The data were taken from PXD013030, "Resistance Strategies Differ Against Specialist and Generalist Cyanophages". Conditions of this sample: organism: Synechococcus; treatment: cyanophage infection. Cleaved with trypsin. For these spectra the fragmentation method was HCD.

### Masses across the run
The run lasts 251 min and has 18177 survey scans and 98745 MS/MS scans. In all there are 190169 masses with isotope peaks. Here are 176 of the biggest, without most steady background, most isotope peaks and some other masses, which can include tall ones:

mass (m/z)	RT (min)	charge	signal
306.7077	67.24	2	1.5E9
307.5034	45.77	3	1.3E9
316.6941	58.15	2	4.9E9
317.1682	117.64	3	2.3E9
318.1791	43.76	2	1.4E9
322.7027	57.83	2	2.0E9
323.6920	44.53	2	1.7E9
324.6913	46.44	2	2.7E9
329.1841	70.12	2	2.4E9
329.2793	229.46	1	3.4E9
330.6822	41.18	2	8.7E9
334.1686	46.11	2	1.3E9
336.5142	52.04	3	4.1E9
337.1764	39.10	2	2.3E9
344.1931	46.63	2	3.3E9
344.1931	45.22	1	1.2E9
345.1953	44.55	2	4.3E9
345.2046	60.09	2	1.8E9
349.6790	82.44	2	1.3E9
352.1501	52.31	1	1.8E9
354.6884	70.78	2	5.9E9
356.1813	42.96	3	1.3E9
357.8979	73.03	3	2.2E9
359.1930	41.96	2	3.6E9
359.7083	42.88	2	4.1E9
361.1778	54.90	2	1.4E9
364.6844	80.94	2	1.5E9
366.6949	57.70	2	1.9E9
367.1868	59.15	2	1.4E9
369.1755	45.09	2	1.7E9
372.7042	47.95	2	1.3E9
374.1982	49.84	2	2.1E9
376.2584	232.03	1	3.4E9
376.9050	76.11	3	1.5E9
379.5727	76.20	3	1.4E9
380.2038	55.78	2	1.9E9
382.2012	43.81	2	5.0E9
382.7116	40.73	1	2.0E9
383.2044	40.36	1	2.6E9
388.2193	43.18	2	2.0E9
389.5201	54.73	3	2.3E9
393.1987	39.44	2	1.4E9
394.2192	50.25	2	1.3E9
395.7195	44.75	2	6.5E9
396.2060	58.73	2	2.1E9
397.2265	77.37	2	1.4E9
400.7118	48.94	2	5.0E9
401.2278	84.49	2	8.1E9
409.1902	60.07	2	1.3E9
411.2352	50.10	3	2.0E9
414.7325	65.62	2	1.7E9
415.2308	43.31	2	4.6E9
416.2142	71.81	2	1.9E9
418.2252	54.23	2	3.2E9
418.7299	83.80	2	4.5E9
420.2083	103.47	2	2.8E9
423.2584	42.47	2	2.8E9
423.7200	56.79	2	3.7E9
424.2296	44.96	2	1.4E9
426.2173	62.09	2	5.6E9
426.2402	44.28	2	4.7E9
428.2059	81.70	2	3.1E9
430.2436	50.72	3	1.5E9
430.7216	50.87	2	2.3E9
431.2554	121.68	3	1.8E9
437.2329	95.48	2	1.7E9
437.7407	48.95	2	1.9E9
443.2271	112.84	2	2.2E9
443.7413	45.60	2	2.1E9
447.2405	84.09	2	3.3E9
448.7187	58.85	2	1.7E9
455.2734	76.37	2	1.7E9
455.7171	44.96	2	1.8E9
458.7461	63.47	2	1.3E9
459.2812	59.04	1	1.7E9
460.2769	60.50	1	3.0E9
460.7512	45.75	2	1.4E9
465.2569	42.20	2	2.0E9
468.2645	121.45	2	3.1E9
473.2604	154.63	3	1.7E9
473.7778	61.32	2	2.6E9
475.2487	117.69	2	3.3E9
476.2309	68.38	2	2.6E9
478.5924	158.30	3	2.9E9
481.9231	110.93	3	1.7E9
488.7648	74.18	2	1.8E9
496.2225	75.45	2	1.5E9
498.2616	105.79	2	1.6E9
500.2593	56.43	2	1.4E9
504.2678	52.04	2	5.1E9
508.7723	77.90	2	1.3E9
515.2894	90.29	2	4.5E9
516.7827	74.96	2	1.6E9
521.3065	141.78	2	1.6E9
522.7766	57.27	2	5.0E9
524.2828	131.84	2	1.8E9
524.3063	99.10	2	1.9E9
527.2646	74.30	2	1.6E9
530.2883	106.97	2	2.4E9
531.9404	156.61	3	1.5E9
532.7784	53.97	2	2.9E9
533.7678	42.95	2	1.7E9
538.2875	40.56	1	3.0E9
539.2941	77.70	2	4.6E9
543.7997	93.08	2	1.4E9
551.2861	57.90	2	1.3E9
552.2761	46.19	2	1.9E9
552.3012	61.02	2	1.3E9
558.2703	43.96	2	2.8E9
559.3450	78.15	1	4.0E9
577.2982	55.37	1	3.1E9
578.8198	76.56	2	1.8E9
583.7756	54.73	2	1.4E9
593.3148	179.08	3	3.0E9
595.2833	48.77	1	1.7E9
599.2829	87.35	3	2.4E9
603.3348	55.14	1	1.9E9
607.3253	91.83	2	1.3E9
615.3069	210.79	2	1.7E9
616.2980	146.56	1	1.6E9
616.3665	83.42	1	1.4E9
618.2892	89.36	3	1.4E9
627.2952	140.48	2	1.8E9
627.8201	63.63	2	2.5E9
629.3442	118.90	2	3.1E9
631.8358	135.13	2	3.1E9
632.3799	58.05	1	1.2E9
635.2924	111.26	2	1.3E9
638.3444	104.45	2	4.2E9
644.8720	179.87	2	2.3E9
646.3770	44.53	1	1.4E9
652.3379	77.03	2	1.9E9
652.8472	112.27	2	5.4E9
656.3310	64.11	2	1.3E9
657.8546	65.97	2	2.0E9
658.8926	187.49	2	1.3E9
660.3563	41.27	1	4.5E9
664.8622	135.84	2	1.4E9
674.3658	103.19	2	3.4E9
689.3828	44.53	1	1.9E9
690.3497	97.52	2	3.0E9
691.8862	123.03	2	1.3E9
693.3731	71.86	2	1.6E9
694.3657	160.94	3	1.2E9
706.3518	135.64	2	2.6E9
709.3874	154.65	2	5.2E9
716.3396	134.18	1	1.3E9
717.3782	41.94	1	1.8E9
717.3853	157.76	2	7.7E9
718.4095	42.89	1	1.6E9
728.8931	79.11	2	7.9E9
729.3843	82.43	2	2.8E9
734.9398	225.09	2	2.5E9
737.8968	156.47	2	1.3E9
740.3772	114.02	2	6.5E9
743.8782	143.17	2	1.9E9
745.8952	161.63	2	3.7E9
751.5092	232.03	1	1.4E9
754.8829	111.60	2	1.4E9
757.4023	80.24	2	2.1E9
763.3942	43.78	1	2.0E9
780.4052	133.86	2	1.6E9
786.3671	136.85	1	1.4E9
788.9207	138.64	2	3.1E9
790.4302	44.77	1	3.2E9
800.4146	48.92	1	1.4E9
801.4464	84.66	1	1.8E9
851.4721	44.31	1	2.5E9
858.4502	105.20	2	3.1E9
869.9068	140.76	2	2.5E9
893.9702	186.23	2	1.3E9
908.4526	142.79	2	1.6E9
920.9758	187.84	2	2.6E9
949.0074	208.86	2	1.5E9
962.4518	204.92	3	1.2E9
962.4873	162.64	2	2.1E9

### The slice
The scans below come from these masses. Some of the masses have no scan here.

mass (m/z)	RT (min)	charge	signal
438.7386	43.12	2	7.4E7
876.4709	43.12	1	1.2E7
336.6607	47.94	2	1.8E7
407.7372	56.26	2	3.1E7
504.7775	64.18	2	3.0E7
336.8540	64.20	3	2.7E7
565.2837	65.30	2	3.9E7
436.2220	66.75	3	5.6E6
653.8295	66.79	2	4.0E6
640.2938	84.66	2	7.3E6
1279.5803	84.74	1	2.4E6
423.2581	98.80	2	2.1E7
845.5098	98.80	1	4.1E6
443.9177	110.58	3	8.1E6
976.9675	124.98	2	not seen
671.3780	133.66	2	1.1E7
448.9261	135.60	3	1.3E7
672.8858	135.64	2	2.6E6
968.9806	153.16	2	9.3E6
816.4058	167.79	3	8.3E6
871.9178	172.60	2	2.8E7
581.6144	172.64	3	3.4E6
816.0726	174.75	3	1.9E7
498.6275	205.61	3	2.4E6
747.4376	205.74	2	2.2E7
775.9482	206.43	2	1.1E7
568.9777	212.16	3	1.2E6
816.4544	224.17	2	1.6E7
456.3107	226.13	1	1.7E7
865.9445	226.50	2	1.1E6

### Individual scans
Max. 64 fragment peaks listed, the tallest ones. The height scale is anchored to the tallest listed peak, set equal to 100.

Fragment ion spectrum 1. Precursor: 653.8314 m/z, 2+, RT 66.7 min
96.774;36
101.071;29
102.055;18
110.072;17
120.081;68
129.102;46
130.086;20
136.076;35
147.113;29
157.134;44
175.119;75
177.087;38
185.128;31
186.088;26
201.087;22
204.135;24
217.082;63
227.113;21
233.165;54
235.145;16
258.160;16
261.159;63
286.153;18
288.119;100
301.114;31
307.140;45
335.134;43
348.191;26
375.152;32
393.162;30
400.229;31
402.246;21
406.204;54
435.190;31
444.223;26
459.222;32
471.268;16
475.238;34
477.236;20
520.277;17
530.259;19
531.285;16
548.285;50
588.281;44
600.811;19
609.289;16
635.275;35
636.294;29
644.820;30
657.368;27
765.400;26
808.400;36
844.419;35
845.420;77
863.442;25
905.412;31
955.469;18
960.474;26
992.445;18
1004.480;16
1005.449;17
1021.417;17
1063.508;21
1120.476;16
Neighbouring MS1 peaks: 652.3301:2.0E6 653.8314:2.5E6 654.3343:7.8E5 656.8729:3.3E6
Best candidate: SRAEGFGAEVQR
Assignment confidence: 0.99
Ion assignments:
m/z 101.071: imm. Q
m/z 102.055: imm. E
m/z 120.081: imm. F
m/z 175.119: y1+
m/z 227.113: b2-NH3+
m/z 286.153: y2-NH3+
m/z 402.246: y3+
m/z 444.223: b4+
m/z 531.285: y4+
m/z 644.820: prec-H2O++
m/z 845.420: y8-H2O+
m/z 863.442: y8+
m/z 905.412: b9+
m/z 1004.480: b10+
m/z 1063.508: y10+

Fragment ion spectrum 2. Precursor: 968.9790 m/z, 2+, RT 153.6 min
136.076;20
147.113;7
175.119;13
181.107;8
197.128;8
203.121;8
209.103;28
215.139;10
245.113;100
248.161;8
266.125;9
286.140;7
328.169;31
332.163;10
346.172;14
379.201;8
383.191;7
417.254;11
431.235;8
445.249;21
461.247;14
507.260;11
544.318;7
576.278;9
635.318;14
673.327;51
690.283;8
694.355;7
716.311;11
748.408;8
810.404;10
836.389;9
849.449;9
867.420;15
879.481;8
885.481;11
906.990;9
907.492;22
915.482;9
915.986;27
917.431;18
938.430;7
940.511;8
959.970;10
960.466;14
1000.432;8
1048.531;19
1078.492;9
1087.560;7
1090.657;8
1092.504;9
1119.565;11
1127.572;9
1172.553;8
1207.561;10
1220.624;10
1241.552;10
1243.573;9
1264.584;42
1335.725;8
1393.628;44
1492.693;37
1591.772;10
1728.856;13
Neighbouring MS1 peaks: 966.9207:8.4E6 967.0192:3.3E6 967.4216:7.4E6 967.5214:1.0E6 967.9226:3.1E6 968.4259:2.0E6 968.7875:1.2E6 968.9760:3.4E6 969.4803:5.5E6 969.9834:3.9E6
Best candidate: LTMVVEGDDQTLQQMTK
Assignment confidence: 0.90
Ion assignments:
m/z 147.113: y1+
m/z 197.128: b2-H2O+
m/z 215.139: b2+
m/z 248.161: y2+
m/z 286.140: int. VEG
m/z 328.169: b3-H2O+
m/z 332.163: int. TMV
m/z 379.201: y3+
m/z 417.254: a4+
m/z 431.235: int. TMVV
m/z 445.249: b4+
m/z 507.260: y4+
m/z 544.318: b5+
m/z 635.318: y5+
m/z 748.408: y6+
m/z 849.449: y7+
m/z 959.970: prec-H2O++
m/z 960.466: prec-NH3++
m/z 1207.561: y10+
m/z 1264.584: y11+
m/z 1393.628: y12+
m/z 1492.693: y13+
m/z 1591.772: y14+

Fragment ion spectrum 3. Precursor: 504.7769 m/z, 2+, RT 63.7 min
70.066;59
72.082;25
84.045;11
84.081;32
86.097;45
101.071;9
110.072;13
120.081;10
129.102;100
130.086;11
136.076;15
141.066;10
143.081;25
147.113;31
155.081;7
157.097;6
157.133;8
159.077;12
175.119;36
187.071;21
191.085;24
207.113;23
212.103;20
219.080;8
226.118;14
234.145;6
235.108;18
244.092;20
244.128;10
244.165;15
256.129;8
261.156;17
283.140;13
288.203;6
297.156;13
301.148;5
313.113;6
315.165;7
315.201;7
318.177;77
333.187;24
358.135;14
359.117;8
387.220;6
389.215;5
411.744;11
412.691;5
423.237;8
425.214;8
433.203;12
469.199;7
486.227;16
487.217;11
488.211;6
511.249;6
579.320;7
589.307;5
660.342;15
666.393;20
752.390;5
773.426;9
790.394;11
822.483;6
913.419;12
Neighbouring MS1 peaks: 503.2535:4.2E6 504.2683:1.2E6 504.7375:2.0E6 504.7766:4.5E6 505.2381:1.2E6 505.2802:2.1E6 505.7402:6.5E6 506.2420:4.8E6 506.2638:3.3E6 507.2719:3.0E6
Best candidate: ADGVTLHAPK
Assignment confidence: 0.99
Ion assignments:
m/z 70.066: imm. P
m/z 72.082: imm. V
m/z 84.081: imm. K-NH3
m/z 86.097: imm. L/I
m/z 110.072: imm. H
m/z 129.102: y1-H2O+
m/z 130.086: y1-NH3+
m/z 147.113: y1+
m/z 159.077: a2+
m/z 187.071: b2+
m/z 244.092: b3+
m/z 244.165: y2+
m/z 315.201: y3+
m/z 411.744: y8++
m/z 423.237: int. TLHA
m/z 666.393: y6+
m/z 822.483: y8+

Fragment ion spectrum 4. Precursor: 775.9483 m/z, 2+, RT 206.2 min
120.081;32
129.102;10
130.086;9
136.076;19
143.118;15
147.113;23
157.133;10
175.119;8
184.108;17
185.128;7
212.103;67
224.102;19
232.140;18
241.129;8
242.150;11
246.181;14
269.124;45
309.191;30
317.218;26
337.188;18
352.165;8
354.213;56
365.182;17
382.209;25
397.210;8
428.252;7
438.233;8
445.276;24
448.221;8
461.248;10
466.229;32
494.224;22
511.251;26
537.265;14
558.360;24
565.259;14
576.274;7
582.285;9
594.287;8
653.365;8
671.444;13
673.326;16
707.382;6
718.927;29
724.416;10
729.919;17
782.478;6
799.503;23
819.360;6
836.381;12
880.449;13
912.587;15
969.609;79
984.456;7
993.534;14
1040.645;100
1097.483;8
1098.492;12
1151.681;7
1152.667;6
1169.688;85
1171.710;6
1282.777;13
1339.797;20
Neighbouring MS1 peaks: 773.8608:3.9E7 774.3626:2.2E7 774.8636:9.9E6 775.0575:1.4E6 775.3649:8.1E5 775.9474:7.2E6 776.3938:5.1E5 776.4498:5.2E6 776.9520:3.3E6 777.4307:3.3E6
Best candidate: [+57.0215]-GPGLEAGLQILQAVK
Assignment confidence: 0.65
Ion assignments:
m/z 129.102: y1-H2O+
m/z 130.086: y1-NH3+
m/z 147.113: y1+
m/z 184.108: a2+
m/z 212.103: b2+
m/z 241.129: a3+
m/z 242.150: int. LQ
m/z 246.181: y2+
m/z 269.124: b3+
m/z 317.218: y3+
m/z 354.213: a4+
m/z 382.209: b4+
m/z 397.210: int. PGLE
m/z 428.252: y4-NH3+
m/z 445.276: y4+
m/z 511.251: b5+
m/z 558.360: y5+
m/z 582.285: b6+
m/z 671.444: y6+
m/z 718.927: y14++
m/z 782.478: y7-NH3+
m/z 799.503: y7+
m/z 880.449: b9+
m/z 912.587: y8+
m/z 969.609: y9+
m/z 993.534: b10+
m/z 1040.645: y10+
m/z 1151.681: y11-H2O+
m/z 1152.667: y11-NH3+
m/z 1169.688: y11+
m/z 1282.777: y12+
m/z 1339.797: y13+

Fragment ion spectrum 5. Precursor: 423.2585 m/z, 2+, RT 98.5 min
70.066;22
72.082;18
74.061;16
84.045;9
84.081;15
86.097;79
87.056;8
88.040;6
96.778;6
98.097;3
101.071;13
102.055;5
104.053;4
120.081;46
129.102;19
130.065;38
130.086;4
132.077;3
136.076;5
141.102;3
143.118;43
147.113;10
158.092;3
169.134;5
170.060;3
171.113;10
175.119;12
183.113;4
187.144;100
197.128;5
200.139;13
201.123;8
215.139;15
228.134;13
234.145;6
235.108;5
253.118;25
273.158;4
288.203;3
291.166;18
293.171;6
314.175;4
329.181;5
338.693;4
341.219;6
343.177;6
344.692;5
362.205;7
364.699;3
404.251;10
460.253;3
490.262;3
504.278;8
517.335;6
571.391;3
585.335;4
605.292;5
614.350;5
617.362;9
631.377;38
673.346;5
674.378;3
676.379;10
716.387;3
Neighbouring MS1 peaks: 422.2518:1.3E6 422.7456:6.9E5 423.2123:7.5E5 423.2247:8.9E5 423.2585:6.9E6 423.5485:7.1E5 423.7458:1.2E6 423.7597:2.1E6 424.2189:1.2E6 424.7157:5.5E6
Best candidate: TLNLIGSK
Assignment confidence: 0.99
Ion assignments:
m/z 74.061: a1+
m/z 84.081: imm. K-NH3
m/z 86.097: imm. L/I
m/z 87.056: imm. N
m/z 129.102: y1-H2O+
m/z 130.086: y1-NH3+
m/z 143.118: int. IG-CO
m/z 147.113: y1+
m/z 171.113: int. IG
m/z 187.144: a2+
m/z 197.128: b2-H2O+
m/z 200.139: int. LN-CO
m/z 215.139: b2+
m/z 228.134: int. LN
m/z 234.145: y2+
m/z 273.158: y3-H2O+
m/z 291.166: y3+
m/z 329.181: b3+
m/z 341.219: int. LNL
m/z 404.251: y4+
m/z 517.335: y5+
m/z 614.350: y6-NH3+
m/z 631.377: y6+

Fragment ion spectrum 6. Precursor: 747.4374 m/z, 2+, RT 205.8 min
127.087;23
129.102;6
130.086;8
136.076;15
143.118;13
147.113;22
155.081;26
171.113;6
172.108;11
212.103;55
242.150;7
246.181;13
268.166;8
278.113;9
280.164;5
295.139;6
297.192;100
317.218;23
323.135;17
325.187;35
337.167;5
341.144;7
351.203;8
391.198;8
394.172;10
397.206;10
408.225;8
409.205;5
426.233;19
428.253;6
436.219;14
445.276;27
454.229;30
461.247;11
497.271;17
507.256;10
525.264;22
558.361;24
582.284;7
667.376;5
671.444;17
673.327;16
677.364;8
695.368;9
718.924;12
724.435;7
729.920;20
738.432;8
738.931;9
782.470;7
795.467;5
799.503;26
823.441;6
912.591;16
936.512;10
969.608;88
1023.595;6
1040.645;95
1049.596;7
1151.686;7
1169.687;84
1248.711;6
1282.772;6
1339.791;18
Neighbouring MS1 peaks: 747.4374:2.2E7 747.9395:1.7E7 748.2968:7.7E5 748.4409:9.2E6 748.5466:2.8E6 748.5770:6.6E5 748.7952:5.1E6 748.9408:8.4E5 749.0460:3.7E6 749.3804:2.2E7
Best candidate: GPGLEAGLQILQAVK
Assignment confidence: 0.99
Ion assignments:
m/z 127.087: a2+
m/z 129.102: y1-H2O+
m/z 130.086: y1-NH3+
m/z 143.118: int. GL-CO
m/z 147.113: y1+
m/z 155.081: b2+
m/z 171.113: int. GL
m/z 212.103: b3+
m/z 242.150: int. LQ
m/z 246.181: y2+
m/z 268.166: int. PGL
m/z 297.192: a4+
m/z 317.218: y3+
m/z 325.187: b4+
m/z 397.206: int. PGLE
m/z 426.233: a5+
m/z 428.253: y4-NH3+
m/z 436.219: b5-H2O+
m/z 445.276: y4+
m/z 454.229: b5+
m/z 497.271: a6+
m/z 507.256: b6-H2O+
m/z 525.264: b6+
m/z 558.361: y5+
m/z 582.284: b7+
m/z 667.376: a8+
m/z 671.444: y6+
m/z 677.364: b8-H2O+
m/z 695.368: b8+
m/z 718.924: y14++
m/z 738.432: prec-H2O++
m/z 738.931: prec-NH3++
m/z 782.470: y7-NH3+
m/z 799.503: y7+
m/z 912.591: y8+
m/z 936.512: b10+
m/z 969.608: y9+
m/z 1040.645: y10+
m/z 1049.596: b11+
m/z 1151.686: y11-H2O+
m/z 1169.687: y11+
m/z 1282.772: y12+
m/z 1339.791: y13+

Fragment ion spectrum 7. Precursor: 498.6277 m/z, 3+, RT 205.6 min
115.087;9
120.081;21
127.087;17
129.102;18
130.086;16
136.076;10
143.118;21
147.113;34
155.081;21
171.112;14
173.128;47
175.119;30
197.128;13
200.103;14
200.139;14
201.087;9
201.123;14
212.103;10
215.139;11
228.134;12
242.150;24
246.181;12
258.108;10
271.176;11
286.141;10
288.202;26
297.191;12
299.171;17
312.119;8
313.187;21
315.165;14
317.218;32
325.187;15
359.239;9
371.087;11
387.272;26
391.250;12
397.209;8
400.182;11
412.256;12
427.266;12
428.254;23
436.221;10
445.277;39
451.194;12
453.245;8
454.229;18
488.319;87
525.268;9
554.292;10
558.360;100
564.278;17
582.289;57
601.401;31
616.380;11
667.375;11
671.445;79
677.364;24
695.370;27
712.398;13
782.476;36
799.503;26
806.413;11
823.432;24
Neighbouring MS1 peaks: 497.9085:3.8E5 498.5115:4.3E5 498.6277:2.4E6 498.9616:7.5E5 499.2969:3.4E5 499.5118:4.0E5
Same neutral mass as scan 6, in a different charge state and at about the same time. The peaks in common include that scan's b8+, y1+, y2+, y3+, y4+, y5+, y6+ and y7+.
Best candidate: GPGLEAGLQILQAVK
Assignment confidence: 0.99
Ion assignments:
m/z 127.087: a2+
m/z 129.102: y1-H2O+
m/z 130.086: y1-NH3+
m/z 143.118: int. GL-CO
m/z 147.113: y1+
m/z 155.081: b2+
m/z 171.112: int. GL
m/z 200.103: int. QA
m/z 201.087: int. EA
m/z 212.103: b3+
m/z 242.150: int. LQ
m/z 246.181: y2+
m/z 258.108: int. EAG
m/z 297.191: a4+
m/z 299.171: int. GLQ
m/z 313.187: int. LQA
m/z 317.218: y3+
m/z 325.187: b4+
m/z 397.209: int. PGLE
m/z 412.256: int. GLQI
m/z 427.266: y4-H2O+
m/z 428.254: y4-NH3+
m/z 436.221: b5-H2O+
m/z 445.277: y4+
m/z 454.229: b5+
m/z 525.268: b6+
m/z 554.292: a7+
m/z 558.360: y5+
m/z 564.278: b7-H2O+
m/z 582.289: b7+
m/z 667.375: a8+
m/z 671.445: y6+
m/z 677.364: b8-H2O+
m/z 695.370: b8+
m/z 782.476: y7-NH3+
m/z 799.503: y7+
m/z 823.432: b9+

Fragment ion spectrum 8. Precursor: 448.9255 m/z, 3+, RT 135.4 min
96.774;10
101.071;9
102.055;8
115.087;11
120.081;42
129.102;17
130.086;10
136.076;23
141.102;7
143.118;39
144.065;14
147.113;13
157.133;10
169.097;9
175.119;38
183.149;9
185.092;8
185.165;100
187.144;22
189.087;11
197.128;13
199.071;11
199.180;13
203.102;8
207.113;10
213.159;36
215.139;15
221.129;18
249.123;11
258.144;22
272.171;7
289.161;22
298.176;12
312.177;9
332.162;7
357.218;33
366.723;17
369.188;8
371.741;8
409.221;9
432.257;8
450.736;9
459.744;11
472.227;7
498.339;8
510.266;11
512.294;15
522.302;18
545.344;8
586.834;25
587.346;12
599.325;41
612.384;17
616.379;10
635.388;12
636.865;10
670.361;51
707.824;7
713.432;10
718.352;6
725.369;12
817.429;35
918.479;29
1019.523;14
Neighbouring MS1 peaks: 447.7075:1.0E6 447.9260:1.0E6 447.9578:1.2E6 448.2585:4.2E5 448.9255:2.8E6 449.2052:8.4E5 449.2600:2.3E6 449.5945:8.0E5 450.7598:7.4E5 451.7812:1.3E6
Best candidate: VIITTFASSIHR
Assignment confidence: 0.99
Ion assignments:
m/z 120.081: imm. F
m/z 175.119: y1+
m/z 185.092: int. TT-H2O
m/z 185.165: a2+
m/z 187.144: int. IT-CO
m/z 197.128: int. IT-H2O
m/z 203.102: int. TT
m/z 213.159: b2+
m/z 215.139: int. IT
m/z 221.129: int. TF-CO
m/z 249.123: int. TF
m/z 312.177: y2+
m/z 409.221: y7++
m/z 450.736: y8-H2O++
m/z 459.744: y8++
m/z 510.266: y9++
m/z 512.294: y4+
m/z 599.325: y5+
m/z 670.361: y6+
m/z 817.429: y7+
m/z 918.479: y8+
m/z 1019.523: y9+

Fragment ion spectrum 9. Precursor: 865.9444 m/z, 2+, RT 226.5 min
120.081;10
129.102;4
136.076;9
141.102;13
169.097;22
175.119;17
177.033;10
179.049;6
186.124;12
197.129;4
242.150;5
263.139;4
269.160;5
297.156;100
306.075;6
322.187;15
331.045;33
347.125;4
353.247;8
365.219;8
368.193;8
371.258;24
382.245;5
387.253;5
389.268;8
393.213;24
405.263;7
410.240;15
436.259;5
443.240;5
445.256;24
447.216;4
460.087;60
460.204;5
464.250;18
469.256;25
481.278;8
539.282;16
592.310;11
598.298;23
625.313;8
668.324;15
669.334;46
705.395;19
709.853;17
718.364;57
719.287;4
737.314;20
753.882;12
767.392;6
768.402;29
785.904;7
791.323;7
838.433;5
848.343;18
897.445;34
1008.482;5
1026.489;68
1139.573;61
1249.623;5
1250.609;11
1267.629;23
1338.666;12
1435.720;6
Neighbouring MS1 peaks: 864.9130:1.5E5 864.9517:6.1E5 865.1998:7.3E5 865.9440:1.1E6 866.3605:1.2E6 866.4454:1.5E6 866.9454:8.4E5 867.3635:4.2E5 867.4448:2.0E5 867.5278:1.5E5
Best candidate: [-17.0265]-QIAPAQLEEVAEFFR
Assignment confidence: 0.99
Ion assignments:
m/z 120.081: imm. F
m/z 141.102: int. AP-CO
m/z 169.097: int. AP
m/z 175.119: y1+
m/z 197.129: a2+
m/z 242.150: int. QL
m/z 297.156: int. PAQ
m/z 322.187: y2+
m/z 365.219: a4+
m/z 368.193: int. APAQ
m/z 393.213: b4+
m/z 410.240: int. PAQL
m/z 436.259: a5+
m/z 464.250: b5+
m/z 469.256: y3+
m/z 539.282: int. PAQLE
m/z 592.310: b6+
m/z 598.298: y4+
m/z 625.313: y10-H2O++
m/z 668.324: int. PAQLEE
m/z 669.334: y5+
m/z 705.395: b7+
m/z 709.853: y12-NH3++
m/z 718.364: y12++
m/z 753.882: y13++
m/z 768.402: y6+
m/z 897.445: y7+
m/z 1008.482: y8-H2O+
m/z 1026.489: y8+
m/z 1139.573: y9+
m/z 1249.623: y10-H2O+
m/z 1250.609: y10-NH3+
m/z 1267.629: y10+
m/z 1338.666: y11+
m/z 1435.720: y12+

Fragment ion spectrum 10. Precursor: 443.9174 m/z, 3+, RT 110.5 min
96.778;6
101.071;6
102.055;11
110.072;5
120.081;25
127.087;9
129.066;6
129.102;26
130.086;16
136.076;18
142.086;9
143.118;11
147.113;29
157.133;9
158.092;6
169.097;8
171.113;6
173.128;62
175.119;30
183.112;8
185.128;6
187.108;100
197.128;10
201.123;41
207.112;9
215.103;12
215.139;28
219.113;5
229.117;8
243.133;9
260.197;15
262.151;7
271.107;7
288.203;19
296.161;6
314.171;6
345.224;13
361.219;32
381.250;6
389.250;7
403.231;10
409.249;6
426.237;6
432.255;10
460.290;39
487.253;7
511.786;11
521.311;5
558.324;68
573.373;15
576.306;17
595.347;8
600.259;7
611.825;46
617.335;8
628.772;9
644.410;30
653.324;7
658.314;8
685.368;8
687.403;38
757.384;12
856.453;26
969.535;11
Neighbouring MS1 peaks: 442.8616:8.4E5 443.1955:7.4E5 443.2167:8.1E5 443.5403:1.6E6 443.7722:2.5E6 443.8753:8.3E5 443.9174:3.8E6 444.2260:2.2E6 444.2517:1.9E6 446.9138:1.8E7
Best candidate: DVGLSREDVVIK
Assignment confidence: 0.90
Ion assignments:
m/z 102.055: imm. E
m/z 129.102: y1-H2O+
m/z 130.086: y1-NH3+
m/z 147.113: y1+
m/z 187.108: a2+
m/z 215.103: b2+
m/z 260.197: y2+
m/z 558.324: y10++
m/z 757.384: b7+
Further peaks fit a co-eluting peptide: ELALVVSR, 2+, precursor 443.77. Ions: y1+ 175.119, b2+ 243.133, y2+ 262.151, b3+ 314.171, y3+ 361.219, y4+ 460.290, y5+ 573.373, y6+ 644.410

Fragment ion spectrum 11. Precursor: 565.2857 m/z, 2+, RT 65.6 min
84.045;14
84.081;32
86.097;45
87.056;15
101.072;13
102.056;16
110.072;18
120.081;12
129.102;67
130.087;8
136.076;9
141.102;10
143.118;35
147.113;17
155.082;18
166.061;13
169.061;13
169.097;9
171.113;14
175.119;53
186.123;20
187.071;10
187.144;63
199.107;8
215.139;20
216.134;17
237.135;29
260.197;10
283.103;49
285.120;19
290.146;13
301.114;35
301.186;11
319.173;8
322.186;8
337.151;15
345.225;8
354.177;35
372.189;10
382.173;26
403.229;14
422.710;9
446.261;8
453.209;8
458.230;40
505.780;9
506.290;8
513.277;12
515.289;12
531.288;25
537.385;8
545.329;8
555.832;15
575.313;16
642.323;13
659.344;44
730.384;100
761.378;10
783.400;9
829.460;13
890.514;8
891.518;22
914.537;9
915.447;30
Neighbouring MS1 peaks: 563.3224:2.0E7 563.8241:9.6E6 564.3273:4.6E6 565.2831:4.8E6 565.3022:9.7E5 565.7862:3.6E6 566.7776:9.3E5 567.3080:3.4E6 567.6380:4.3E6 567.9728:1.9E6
Best candidate: EGNVAQQIDR
Assignment confidence: 0.99
Ion assignments:
m/z 84.045: imm. E-H2O
m/z 86.097: imm. L/I
m/z 87.056: imm. N
m/z 101.072: imm. Q
m/z 102.056: a1+
m/z 169.061: b2-H2O+
m/z 175.119: y1+
m/z 187.071: b2+
m/z 283.103: b3-H2O+
m/z 290.146: y2+
m/z 301.114: b3+
m/z 382.173: b4-H2O+
m/z 403.229: y3+
m/z 453.209: b5-H2O+
m/z 513.277: y4-H2O+
m/z 531.288: y4+
m/z 642.323: y5-NH3+
m/z 659.344: y5+
m/z 730.384: y6+
m/z 829.460: y7+

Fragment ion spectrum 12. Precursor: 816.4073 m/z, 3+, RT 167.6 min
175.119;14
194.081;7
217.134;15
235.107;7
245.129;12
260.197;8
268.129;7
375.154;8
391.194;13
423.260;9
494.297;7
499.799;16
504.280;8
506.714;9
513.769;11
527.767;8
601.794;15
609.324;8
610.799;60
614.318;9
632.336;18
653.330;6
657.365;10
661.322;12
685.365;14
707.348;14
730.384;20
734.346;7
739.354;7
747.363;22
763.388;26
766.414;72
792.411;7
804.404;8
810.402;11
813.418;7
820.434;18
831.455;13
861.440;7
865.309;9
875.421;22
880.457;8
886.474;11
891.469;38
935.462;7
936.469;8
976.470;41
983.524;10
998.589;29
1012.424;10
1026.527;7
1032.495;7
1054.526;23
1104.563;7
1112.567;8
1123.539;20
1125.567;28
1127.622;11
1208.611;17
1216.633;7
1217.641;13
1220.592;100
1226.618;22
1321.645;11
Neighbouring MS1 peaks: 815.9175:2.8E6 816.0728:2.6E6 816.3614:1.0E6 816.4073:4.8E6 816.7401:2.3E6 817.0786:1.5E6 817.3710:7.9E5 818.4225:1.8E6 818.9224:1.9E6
Best candidate: VQN[+0.9840]GHGLIAYATPFTQDQLSER isolated at M+1
Assignment confidence: 0.80
Close rivals: VQ[+0.9840]NGHGLIAYATPFTQDQLSER isolated at M+1 [0.10]
Ion assignments for the leading candidate:
m/z 175.119: y1+
m/z 217.134: int. PF-CO
m/z 235.107: int. AY
m/z 245.129: int. PF
m/z 391.194: y3+
m/z 504.280: y4+
m/z 527.767: b10++
m/z 601.794: y10-H2O++
m/z 610.799: y10++
m/z 632.336: y5+
m/z 653.330: b13-H2O++
m/z 661.322: y11++
m/z 707.348: b7+
m/z 747.363: y6+
m/z 810.402: prec-NH3+++
m/z 820.434: b8+
m/z 875.421: y7+
m/z 891.469: b9+
m/z 976.470: y8+
m/z 1054.526: b10+
m/z 1123.539: y9+
m/z 1125.567: b11+
m/z 1208.611: b12-H2O+
m/z 1220.592: y10+
m/z 1226.618: b12+
m/z 1321.645: y11+

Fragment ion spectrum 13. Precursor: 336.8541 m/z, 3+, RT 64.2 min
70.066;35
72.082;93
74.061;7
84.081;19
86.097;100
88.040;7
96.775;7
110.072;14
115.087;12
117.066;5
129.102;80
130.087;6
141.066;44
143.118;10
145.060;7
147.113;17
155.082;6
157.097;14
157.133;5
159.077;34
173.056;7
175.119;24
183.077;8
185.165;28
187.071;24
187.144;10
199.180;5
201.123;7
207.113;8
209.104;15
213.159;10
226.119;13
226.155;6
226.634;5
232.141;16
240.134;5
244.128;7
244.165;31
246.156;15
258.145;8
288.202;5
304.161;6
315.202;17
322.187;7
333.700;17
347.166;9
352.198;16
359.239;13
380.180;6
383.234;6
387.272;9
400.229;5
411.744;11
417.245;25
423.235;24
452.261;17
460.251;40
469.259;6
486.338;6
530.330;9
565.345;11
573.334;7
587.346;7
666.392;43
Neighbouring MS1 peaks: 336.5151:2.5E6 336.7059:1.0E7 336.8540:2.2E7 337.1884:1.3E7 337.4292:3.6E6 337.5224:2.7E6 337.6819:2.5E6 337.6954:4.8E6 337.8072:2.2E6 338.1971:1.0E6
Same neutral mass as scan 3, in a different charge state and at about the same time. Recurring here: that scan's b2+, y1+, y2+, y3+, y6+ and y8++.
Best candidate: ADGVTLHAPK
Assignment confidence: 0.99
Ion assignments:
m/z 70.066: imm. P
m/z 72.082: imm. V
m/z 74.061: y1++
m/z 84.081: imm. K-NH3
m/z 86.097: imm. L/I
m/z 88.040: imm. D
m/z 110.072: imm. H
m/z 129.102: y1-H2O+
m/z 130.087: y1-NH3+
m/z 145.060: int. DG-CO
m/z 147.113: y1+
m/z 157.097: int. GV
m/z 159.077: a2+
m/z 173.056: int. DG
m/z 187.071: b2+
m/z 201.123: int. VT
m/z 209.104: int. HA
m/z 226.155: y2-H2O+
m/z 226.634: y4++
m/z 240.134: int. GVT-H2O
m/z 244.165: y2+
m/z 258.145: int. GVT
m/z 315.202: y3+
m/z 322.187: int. LHA
m/z 333.700: y6++
m/z 352.198: int. TLH
m/z 383.234: y7++
m/z 411.744: y8++
m/z 423.235: int. TLHA
m/z 452.261: y4+
m/z 460.251: y9-H2O++
m/z 469.259: y9++
m/z 565.345: y5+
m/z 666.392: y6+

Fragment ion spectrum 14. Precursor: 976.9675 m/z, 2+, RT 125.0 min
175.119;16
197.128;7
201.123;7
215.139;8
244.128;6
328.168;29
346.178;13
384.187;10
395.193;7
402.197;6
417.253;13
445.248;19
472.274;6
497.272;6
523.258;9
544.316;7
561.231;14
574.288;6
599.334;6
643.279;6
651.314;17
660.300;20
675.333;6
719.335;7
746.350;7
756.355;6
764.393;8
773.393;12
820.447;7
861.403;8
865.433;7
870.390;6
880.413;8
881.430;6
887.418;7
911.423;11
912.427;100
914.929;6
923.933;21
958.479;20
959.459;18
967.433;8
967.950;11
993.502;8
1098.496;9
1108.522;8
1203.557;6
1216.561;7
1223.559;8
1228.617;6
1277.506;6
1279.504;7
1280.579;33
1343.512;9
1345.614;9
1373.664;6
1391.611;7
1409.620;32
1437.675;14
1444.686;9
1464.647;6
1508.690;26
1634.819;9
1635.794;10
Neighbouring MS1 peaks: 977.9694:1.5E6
Relative to scan 2, the neutral mass is about 15.98 Da heavier. Recurring here: that scan's b2+, b4+ and b5+. Moved by the same mass: that scan's y6+ to 764.393, y7+ to 865.433, y10+ to 1223.559, y11+ to 1280.579, y12+ to 1409.620.
Best candidate: LTMVVEGDDQTLQQM[+15.9949]TK
Assignment confidence: 0.99
Ion assignments:
m/z 197.128: b2-H2O+
m/z 215.139: b2+
m/z 328.168: b3-H2O+
m/z 346.178: b3+
m/z 395.193: y3+
m/z 417.253: a4+
m/z 445.248: b4+
m/z 523.258: y4+
m/z 544.316: b5+
m/z 651.314: y5+
m/z 764.393: y6+
m/z 865.433: y7+
m/z 911.423: y16-H2O++
m/z 967.950: prec-H2O++
m/z 993.502: y8+
m/z 1108.522: y9+
m/z 1223.559: y10+
m/z 1280.579: y11+
m/z 1345.614: y12-CH4SO+
m/z 1391.611: y12-H2O+
m/z 1409.620: y12+
m/z 1444.686: y13-CH4SO+
m/z 1508.690: y13+

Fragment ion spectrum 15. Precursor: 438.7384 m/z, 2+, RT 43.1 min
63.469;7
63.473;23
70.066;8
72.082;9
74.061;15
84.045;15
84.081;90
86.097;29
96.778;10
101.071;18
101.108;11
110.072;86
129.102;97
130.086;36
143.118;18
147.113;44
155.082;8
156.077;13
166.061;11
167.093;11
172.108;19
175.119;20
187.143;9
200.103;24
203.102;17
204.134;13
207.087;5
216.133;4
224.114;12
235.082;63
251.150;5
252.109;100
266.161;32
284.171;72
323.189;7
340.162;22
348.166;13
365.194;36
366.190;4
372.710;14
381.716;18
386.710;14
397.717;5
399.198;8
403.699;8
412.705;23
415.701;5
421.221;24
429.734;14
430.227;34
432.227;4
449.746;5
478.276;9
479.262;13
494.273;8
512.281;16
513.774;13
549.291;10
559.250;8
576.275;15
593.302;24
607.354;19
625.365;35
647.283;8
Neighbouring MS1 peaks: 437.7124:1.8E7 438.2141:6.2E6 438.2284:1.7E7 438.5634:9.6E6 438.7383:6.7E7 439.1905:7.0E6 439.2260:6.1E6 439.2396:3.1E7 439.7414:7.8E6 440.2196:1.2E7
Best candidate: NHLLDHK
Assignment confidence: 0.99
Ion assignments:
m/z 84.081: imm. K-NH3
m/z 86.097: imm. L/I
m/z 101.108: imm. K
m/z 110.072: imm. H
m/z 129.102: y1-H2O+
m/z 130.086: y1-NH3+
m/z 147.113: y1+
m/z 224.114: a2+
m/z 235.082: b2-NH3+
m/z 251.150: int. HL
m/z 252.109: b2+
m/z 266.161: y2-H2O+
m/z 284.171: y2+
m/z 348.166: b3-NH3+
m/z 365.194: b3+
m/z 372.710: y6-H2O++
m/z 381.716: y6++
m/z 399.198: y3+
m/z 429.734: prec-H2O++
m/z 430.227: prec-NH3++
m/z 478.276: b4+
m/z 479.262: int. HLLD
m/z 494.273: y4-H2O+
m/z 512.281: y4+
m/z 576.275: b5-NH3+
m/z 593.302: b5+
m/z 607.354: y5-H2O+
m/z 625.365: y5+

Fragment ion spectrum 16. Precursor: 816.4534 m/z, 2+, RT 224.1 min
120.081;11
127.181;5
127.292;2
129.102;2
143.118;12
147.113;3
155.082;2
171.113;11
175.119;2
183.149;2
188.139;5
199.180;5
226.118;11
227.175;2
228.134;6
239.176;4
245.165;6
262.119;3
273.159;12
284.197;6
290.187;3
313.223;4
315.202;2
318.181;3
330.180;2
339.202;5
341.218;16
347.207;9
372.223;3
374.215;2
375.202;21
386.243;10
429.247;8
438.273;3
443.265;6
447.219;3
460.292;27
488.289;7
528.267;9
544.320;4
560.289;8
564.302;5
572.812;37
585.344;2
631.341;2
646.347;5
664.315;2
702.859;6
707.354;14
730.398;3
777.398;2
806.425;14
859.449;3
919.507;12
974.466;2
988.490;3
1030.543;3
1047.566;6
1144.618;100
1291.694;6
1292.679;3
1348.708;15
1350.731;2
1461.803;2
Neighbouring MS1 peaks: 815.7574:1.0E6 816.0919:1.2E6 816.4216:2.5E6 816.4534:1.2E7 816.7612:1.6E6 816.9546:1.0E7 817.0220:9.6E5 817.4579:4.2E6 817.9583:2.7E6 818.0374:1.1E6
Best candidate: GILGFPQIVFMGGPAK
Assignment confidence: 0.99
Ion assignments:
m/z 120.081: imm. F
m/z 129.102: y1-H2O+
m/z 143.118: a2+
m/z 147.113: y1+
m/z 155.082: int. GP
m/z 171.113: b2+
m/z 199.180: int. IL-CO
m/z 226.118: int. PQ
m/z 227.175: int. IL
m/z 284.197: b3+
m/z 313.223: a4+
m/z 315.202: y3+
m/z 318.181: int. LGF
m/z 339.202: int. PQI
m/z 341.218: b4+
m/z 372.223: y4+
m/z 429.247: y5+
m/z 438.273: int. PQIV
m/z 460.292: a5+
m/z 488.289: b5+
m/z 560.289: y6+
m/z 564.302: y11-NH3++
m/z 572.812: y11++
m/z 585.344: b6+
m/z 646.347: y12++
m/z 707.354: y7+
m/z 806.425: y8+
m/z 919.507: y9+
m/z 1030.543: y10-NH3+
m/z 1047.566: y10+
m/z 1144.618: y11+
m/z 1291.694: y12+
m/z 1348.708: y13+
m/z 1461.803: y14+

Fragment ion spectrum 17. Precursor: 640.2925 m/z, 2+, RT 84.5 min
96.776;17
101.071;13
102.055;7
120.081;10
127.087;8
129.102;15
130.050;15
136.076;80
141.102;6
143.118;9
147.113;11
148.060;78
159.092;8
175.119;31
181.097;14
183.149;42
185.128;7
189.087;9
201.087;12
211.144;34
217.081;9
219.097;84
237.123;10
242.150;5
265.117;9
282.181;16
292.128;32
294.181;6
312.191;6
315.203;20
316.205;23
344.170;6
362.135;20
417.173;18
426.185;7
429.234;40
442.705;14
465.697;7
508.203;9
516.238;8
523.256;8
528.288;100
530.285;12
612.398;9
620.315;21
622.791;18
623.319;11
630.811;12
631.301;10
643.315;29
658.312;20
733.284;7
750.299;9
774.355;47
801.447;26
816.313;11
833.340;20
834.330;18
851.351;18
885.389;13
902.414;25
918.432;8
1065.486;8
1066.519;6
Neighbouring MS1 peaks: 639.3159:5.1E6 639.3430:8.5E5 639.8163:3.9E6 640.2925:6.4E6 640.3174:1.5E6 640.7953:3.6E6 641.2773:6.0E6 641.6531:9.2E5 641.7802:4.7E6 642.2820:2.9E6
Best candidate: YTQDNQTPIAE
Assignment confidence: 0.99
Ion assignments:
m/z 101.071: imm. Q
m/z 102.055: imm. E
m/z 130.050: y1-H2O+
m/z 136.076: imm. Y
m/z 148.060: y1+
m/z 201.087: y2-H2O+
m/z 219.097: y2+
m/z 237.123: a2+
m/z 265.117: b2+
m/z 282.181: int. PIA
m/z 294.181: int. TPI-H2O
m/z 312.191: int. TPI
m/z 429.234: y4+
m/z 508.203: b4+
m/z 530.285: y5+
m/z 733.284: b6-NH3+
m/z 750.299: b6+
m/z 833.340: b7-H2O+
m/z 834.330: b7-NH3+
m/z 851.351: b7+

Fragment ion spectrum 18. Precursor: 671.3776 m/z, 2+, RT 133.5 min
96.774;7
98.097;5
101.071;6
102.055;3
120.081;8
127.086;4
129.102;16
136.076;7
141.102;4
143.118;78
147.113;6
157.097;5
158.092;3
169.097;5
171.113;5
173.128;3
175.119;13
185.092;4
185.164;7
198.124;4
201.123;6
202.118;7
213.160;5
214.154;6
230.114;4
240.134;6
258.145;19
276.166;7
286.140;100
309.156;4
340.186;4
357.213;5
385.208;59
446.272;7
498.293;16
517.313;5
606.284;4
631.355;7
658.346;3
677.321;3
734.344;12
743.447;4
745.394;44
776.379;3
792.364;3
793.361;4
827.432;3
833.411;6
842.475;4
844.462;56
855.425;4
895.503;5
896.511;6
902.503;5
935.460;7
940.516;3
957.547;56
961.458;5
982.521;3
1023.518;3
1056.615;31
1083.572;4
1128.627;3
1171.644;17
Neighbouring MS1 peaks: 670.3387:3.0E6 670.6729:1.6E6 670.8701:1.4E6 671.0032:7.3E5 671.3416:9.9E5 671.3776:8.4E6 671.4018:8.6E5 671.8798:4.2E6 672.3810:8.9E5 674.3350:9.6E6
Best candidate: [+57.0215]-LDVLVNNAGITR
Assignment confidence: 0.90
Ion assignments:
m/z 143.118: a1+
m/z 158.092: y1-NH3+
m/z 171.113: b1+
m/z 175.119: y1+
m/z 185.164: int. VL-CO
m/z 213.160: int. VL
m/z 258.145: a2+
m/z 276.166: y2+
m/z 286.140: b2+
m/z 357.213: a3+
m/z 385.208: b3+
m/z 446.272: y4+
m/z 498.293: b4+
m/z 517.313: y5+
m/z 631.355: y6+
m/z 745.394: y7+
m/z 827.432: y8-NH3+
m/z 844.462: y8+
m/z 940.516: y9-NH3+
m/z 957.547: y9+
m/z 1056.615: y10+
m/z 1171.644: y11+

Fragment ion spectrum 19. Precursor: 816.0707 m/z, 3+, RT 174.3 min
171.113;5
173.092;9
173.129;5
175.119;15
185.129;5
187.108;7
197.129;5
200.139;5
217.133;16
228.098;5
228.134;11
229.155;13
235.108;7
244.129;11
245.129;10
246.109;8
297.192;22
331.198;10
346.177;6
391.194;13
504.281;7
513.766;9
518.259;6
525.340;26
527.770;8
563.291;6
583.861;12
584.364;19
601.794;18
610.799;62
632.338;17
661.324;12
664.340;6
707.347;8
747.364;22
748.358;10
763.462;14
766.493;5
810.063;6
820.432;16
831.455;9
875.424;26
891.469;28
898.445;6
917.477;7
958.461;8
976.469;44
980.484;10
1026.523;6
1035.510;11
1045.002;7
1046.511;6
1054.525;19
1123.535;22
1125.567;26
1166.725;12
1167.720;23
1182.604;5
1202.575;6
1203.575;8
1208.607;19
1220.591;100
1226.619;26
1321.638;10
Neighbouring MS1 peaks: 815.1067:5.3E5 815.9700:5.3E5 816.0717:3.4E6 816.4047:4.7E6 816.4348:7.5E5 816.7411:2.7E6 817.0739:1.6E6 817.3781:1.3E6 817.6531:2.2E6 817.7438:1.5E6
Best candidate: VQN[+0.9840]GHGLIAYATPFTQDQLSER
Assignment confidence: 0.90
Ion assignments:
m/z 171.113: int. GL
m/z 173.092: int. AT
m/z 175.119: y1+
m/z 185.129: int. IA
m/z 200.139: a2+
m/z 217.133: int. PF-CO
m/z 228.134: b2+
m/z 235.108: int. AY
m/z 244.129: y4-NH3++
m/z 245.129: int. PF
m/z 346.177: int. TPF
m/z 391.194: y3+
m/z 504.281: y4+
m/z 527.770: b10++
m/z 563.291: b11++
m/z 601.794: y10-H2O++
m/z 610.799: y10++
m/z 632.338: y5+
m/z 661.324: y11++
m/z 707.347: b7+
m/z 747.364: y6+
m/z 810.063: prec-H2O+++
m/z 820.432: b8+
m/z 875.424: y7+
m/z 891.469: b9+
m/z 958.461: y8-H2O+
m/z 976.469: y8+
m/z 1054.525: b10+
m/z 1123.535: y9+
m/z 1125.567: b11+
m/z 1202.575: y10-H2O+
m/z 1203.575: y10-NH3+
m/z 1208.607: b12-H2O+
m/z 1220.591: y10+
m/z 1226.619: b12+
m/z 1321.638: y11+

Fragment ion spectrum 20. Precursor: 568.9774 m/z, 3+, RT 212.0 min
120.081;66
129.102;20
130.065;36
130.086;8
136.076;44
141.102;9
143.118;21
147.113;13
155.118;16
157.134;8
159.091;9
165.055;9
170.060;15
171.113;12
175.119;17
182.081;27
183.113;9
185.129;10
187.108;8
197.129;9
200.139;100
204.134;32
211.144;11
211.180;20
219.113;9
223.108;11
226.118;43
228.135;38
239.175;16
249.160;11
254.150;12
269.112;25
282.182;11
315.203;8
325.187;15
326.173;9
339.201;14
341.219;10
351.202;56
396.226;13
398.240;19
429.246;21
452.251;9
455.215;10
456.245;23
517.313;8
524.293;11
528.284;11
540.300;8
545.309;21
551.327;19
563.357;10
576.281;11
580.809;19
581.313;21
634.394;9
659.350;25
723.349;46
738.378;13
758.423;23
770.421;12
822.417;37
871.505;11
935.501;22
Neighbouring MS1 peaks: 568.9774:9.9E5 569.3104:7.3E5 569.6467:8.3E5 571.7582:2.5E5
Against scan 16, the neutral mass is about 73.02 Da heavier. The peaks in common include that scan's y1+, y3+ and y5+.
Best candidate: [+57.0215]-GILGFPQIVFM[+15.9949]GGPAK
Assignment confidence: 0.70
Ion assignments:
m/z 120.081: imm. F
m/z 129.102: y1-H2O+
m/z 130.086: y1-NH3+
m/z 147.113: y1+
m/z 200.139: a2+
m/z 226.118: int. GPA
m/z 228.135: b2+
m/z 315.203: y3+
m/z 339.201: int. PQI
m/z 341.219: b3+
m/z 398.240: b4+
m/z 429.246: y5+
m/z 517.313: a5+
m/z 545.309: b5+
m/z 576.281: y6+
m/z 580.809: y11++
m/z 581.313: y11++ M+1
m/z 659.350: y7-CH4SO+
m/z 723.349: y7+
m/z 758.423: y8-CH4SO+
m/z 770.421: b7+
m/z 822.417: y8+
m/z 871.505: y9-CH4SO+
m/z 935.501: y9+

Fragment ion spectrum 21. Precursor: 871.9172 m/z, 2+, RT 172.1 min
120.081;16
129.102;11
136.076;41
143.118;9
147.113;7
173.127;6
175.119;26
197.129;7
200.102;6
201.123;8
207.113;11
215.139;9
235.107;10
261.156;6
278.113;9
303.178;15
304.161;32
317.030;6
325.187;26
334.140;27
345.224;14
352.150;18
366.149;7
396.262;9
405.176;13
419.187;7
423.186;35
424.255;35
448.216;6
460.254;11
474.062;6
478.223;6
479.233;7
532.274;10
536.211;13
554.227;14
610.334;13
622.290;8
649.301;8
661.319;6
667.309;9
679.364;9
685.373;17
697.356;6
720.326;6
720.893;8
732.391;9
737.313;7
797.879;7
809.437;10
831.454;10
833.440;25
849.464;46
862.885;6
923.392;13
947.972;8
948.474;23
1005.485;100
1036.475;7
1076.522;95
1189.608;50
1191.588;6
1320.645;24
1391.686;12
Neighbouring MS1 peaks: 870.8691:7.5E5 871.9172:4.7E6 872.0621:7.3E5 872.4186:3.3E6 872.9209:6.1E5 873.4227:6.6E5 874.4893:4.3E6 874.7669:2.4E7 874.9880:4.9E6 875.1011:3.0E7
Best candidate: STYAMLAGDTSILDER
Assignment confidence: 0.99
Ion assignments:
m/z 136.076: imm. Y
m/z 173.127: int. SI-CO
m/z 175.119: y1+
m/z 201.123: int. SI
m/z 207.113: int. YA-CO
m/z 235.107: int. YA
m/z 304.161: y2+
m/z 334.140: b3-H2O+
m/z 352.150: b3+
m/z 366.149: int. YAM
m/z 405.176: b4-H2O+
m/z 419.187: y3+
m/z 423.186: b4+
m/z 479.233: int. YAML
m/z 532.274: y4+
m/z 536.211: b5-H2O+
m/z 554.227: b5+
m/z 649.301: b6-H2O+
m/z 667.309: b6+
m/z 732.391: y6+
m/z 833.440: y7+
m/z 948.474: y8+
m/z 1005.485: y9+
m/z 1076.522: y10+
m/z 1189.608: y11+
m/z 1320.645: y12+
m/z 1391.686: y13+

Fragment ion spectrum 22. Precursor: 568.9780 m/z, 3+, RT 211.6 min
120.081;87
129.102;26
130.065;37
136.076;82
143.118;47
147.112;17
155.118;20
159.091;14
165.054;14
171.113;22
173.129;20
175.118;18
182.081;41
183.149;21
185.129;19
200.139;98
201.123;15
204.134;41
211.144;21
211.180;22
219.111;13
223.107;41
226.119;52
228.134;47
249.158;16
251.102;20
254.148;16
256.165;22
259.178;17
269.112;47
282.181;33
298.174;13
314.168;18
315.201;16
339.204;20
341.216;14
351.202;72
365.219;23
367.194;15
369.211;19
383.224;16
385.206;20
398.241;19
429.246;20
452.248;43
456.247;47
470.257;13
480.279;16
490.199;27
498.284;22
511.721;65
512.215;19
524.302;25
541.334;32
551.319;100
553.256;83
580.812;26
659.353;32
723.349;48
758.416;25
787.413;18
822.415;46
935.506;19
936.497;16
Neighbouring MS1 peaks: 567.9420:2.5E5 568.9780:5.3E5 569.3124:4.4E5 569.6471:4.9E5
Compared with scan 16, this peptide measures about 73.02 Da heavier. The peaks in common include scan 16's y1+, y3+ and y5+.
Best candidate: [+57.0215]-GILGFPQIVFM[+15.9949]GGPAK
Assignment confidence: 0.70
Ion assignments:
m/z 120.081: imm. F
m/z 129.102: y1-H2O+
m/z 147.112: y1+
m/z 200.139: a2+
m/z 201.123: y2-NH3+
m/z 226.119: int. GPA
m/z 228.134: b2+
m/z 298.174: y3-NH3+
m/z 315.201: y3+
m/z 339.204: int. PQI
m/z 341.216: b3+
m/z 398.241: b4+
m/z 429.246: y5+
m/z 580.812: y11++
m/z 659.353: y7-CH4SO+
m/z 723.349: y7+
m/z 758.416: y8-CH4SO+
m/z 787.413: y15-NH3++
m/z 822.415: y8+
m/z 935.506: y9+

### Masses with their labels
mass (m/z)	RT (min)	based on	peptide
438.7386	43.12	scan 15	NHLLDHK
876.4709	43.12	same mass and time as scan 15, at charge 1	NHLLDHK
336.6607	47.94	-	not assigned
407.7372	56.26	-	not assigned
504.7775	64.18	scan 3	ADGVTLHAPK
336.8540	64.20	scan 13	ADGVTLHAPK
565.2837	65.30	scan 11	EGNVAQQIDR
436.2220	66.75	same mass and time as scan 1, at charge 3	SRAEGFGAEVQR
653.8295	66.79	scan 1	SRAEGFGAEVQR
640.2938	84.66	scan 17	YTQDNQTPIAE
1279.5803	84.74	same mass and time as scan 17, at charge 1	YTQDNQTPIAE
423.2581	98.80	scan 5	TLNLIGSK
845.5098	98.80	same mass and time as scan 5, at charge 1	TLNLIGSK
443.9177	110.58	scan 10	DVGLSREDVVIK
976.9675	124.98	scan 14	LTMVVEGDDQTLQQM[+15.9949]TK
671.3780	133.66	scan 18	[+57.0215]-LDVLVNNAGITR
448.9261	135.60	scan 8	VIITTFASSIHR
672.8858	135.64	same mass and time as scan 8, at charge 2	VIITTFASSIHR
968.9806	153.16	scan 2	LTMVVEGDDQTLQQMTK
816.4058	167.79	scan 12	VQN[+0.9840]GHGLIAYATPFTQDQLSER isolated at M+1 (uncertain)
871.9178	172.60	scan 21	STYAMLAGDTSILDER
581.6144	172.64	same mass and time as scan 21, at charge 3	STYAMLAGDTSILDER
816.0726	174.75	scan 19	VQN[+0.9840]GHGLIAYATPFTQDQLSER
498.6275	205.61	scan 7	GPGLEAGLQILQAVK
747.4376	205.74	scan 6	GPGLEAGLQILQAVK
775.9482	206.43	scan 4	[+57.0215]-GPGLEAGLQILQAVK (uncertain)
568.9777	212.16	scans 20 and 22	[+57.0215]-GILGFPQIVFM[+15.9949]GGPAK (uncertain)
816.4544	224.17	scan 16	GILGFPQIVFMGGPAK
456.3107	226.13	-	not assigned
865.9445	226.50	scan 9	[-17.0265]-QIAPAQLEEVAEFFR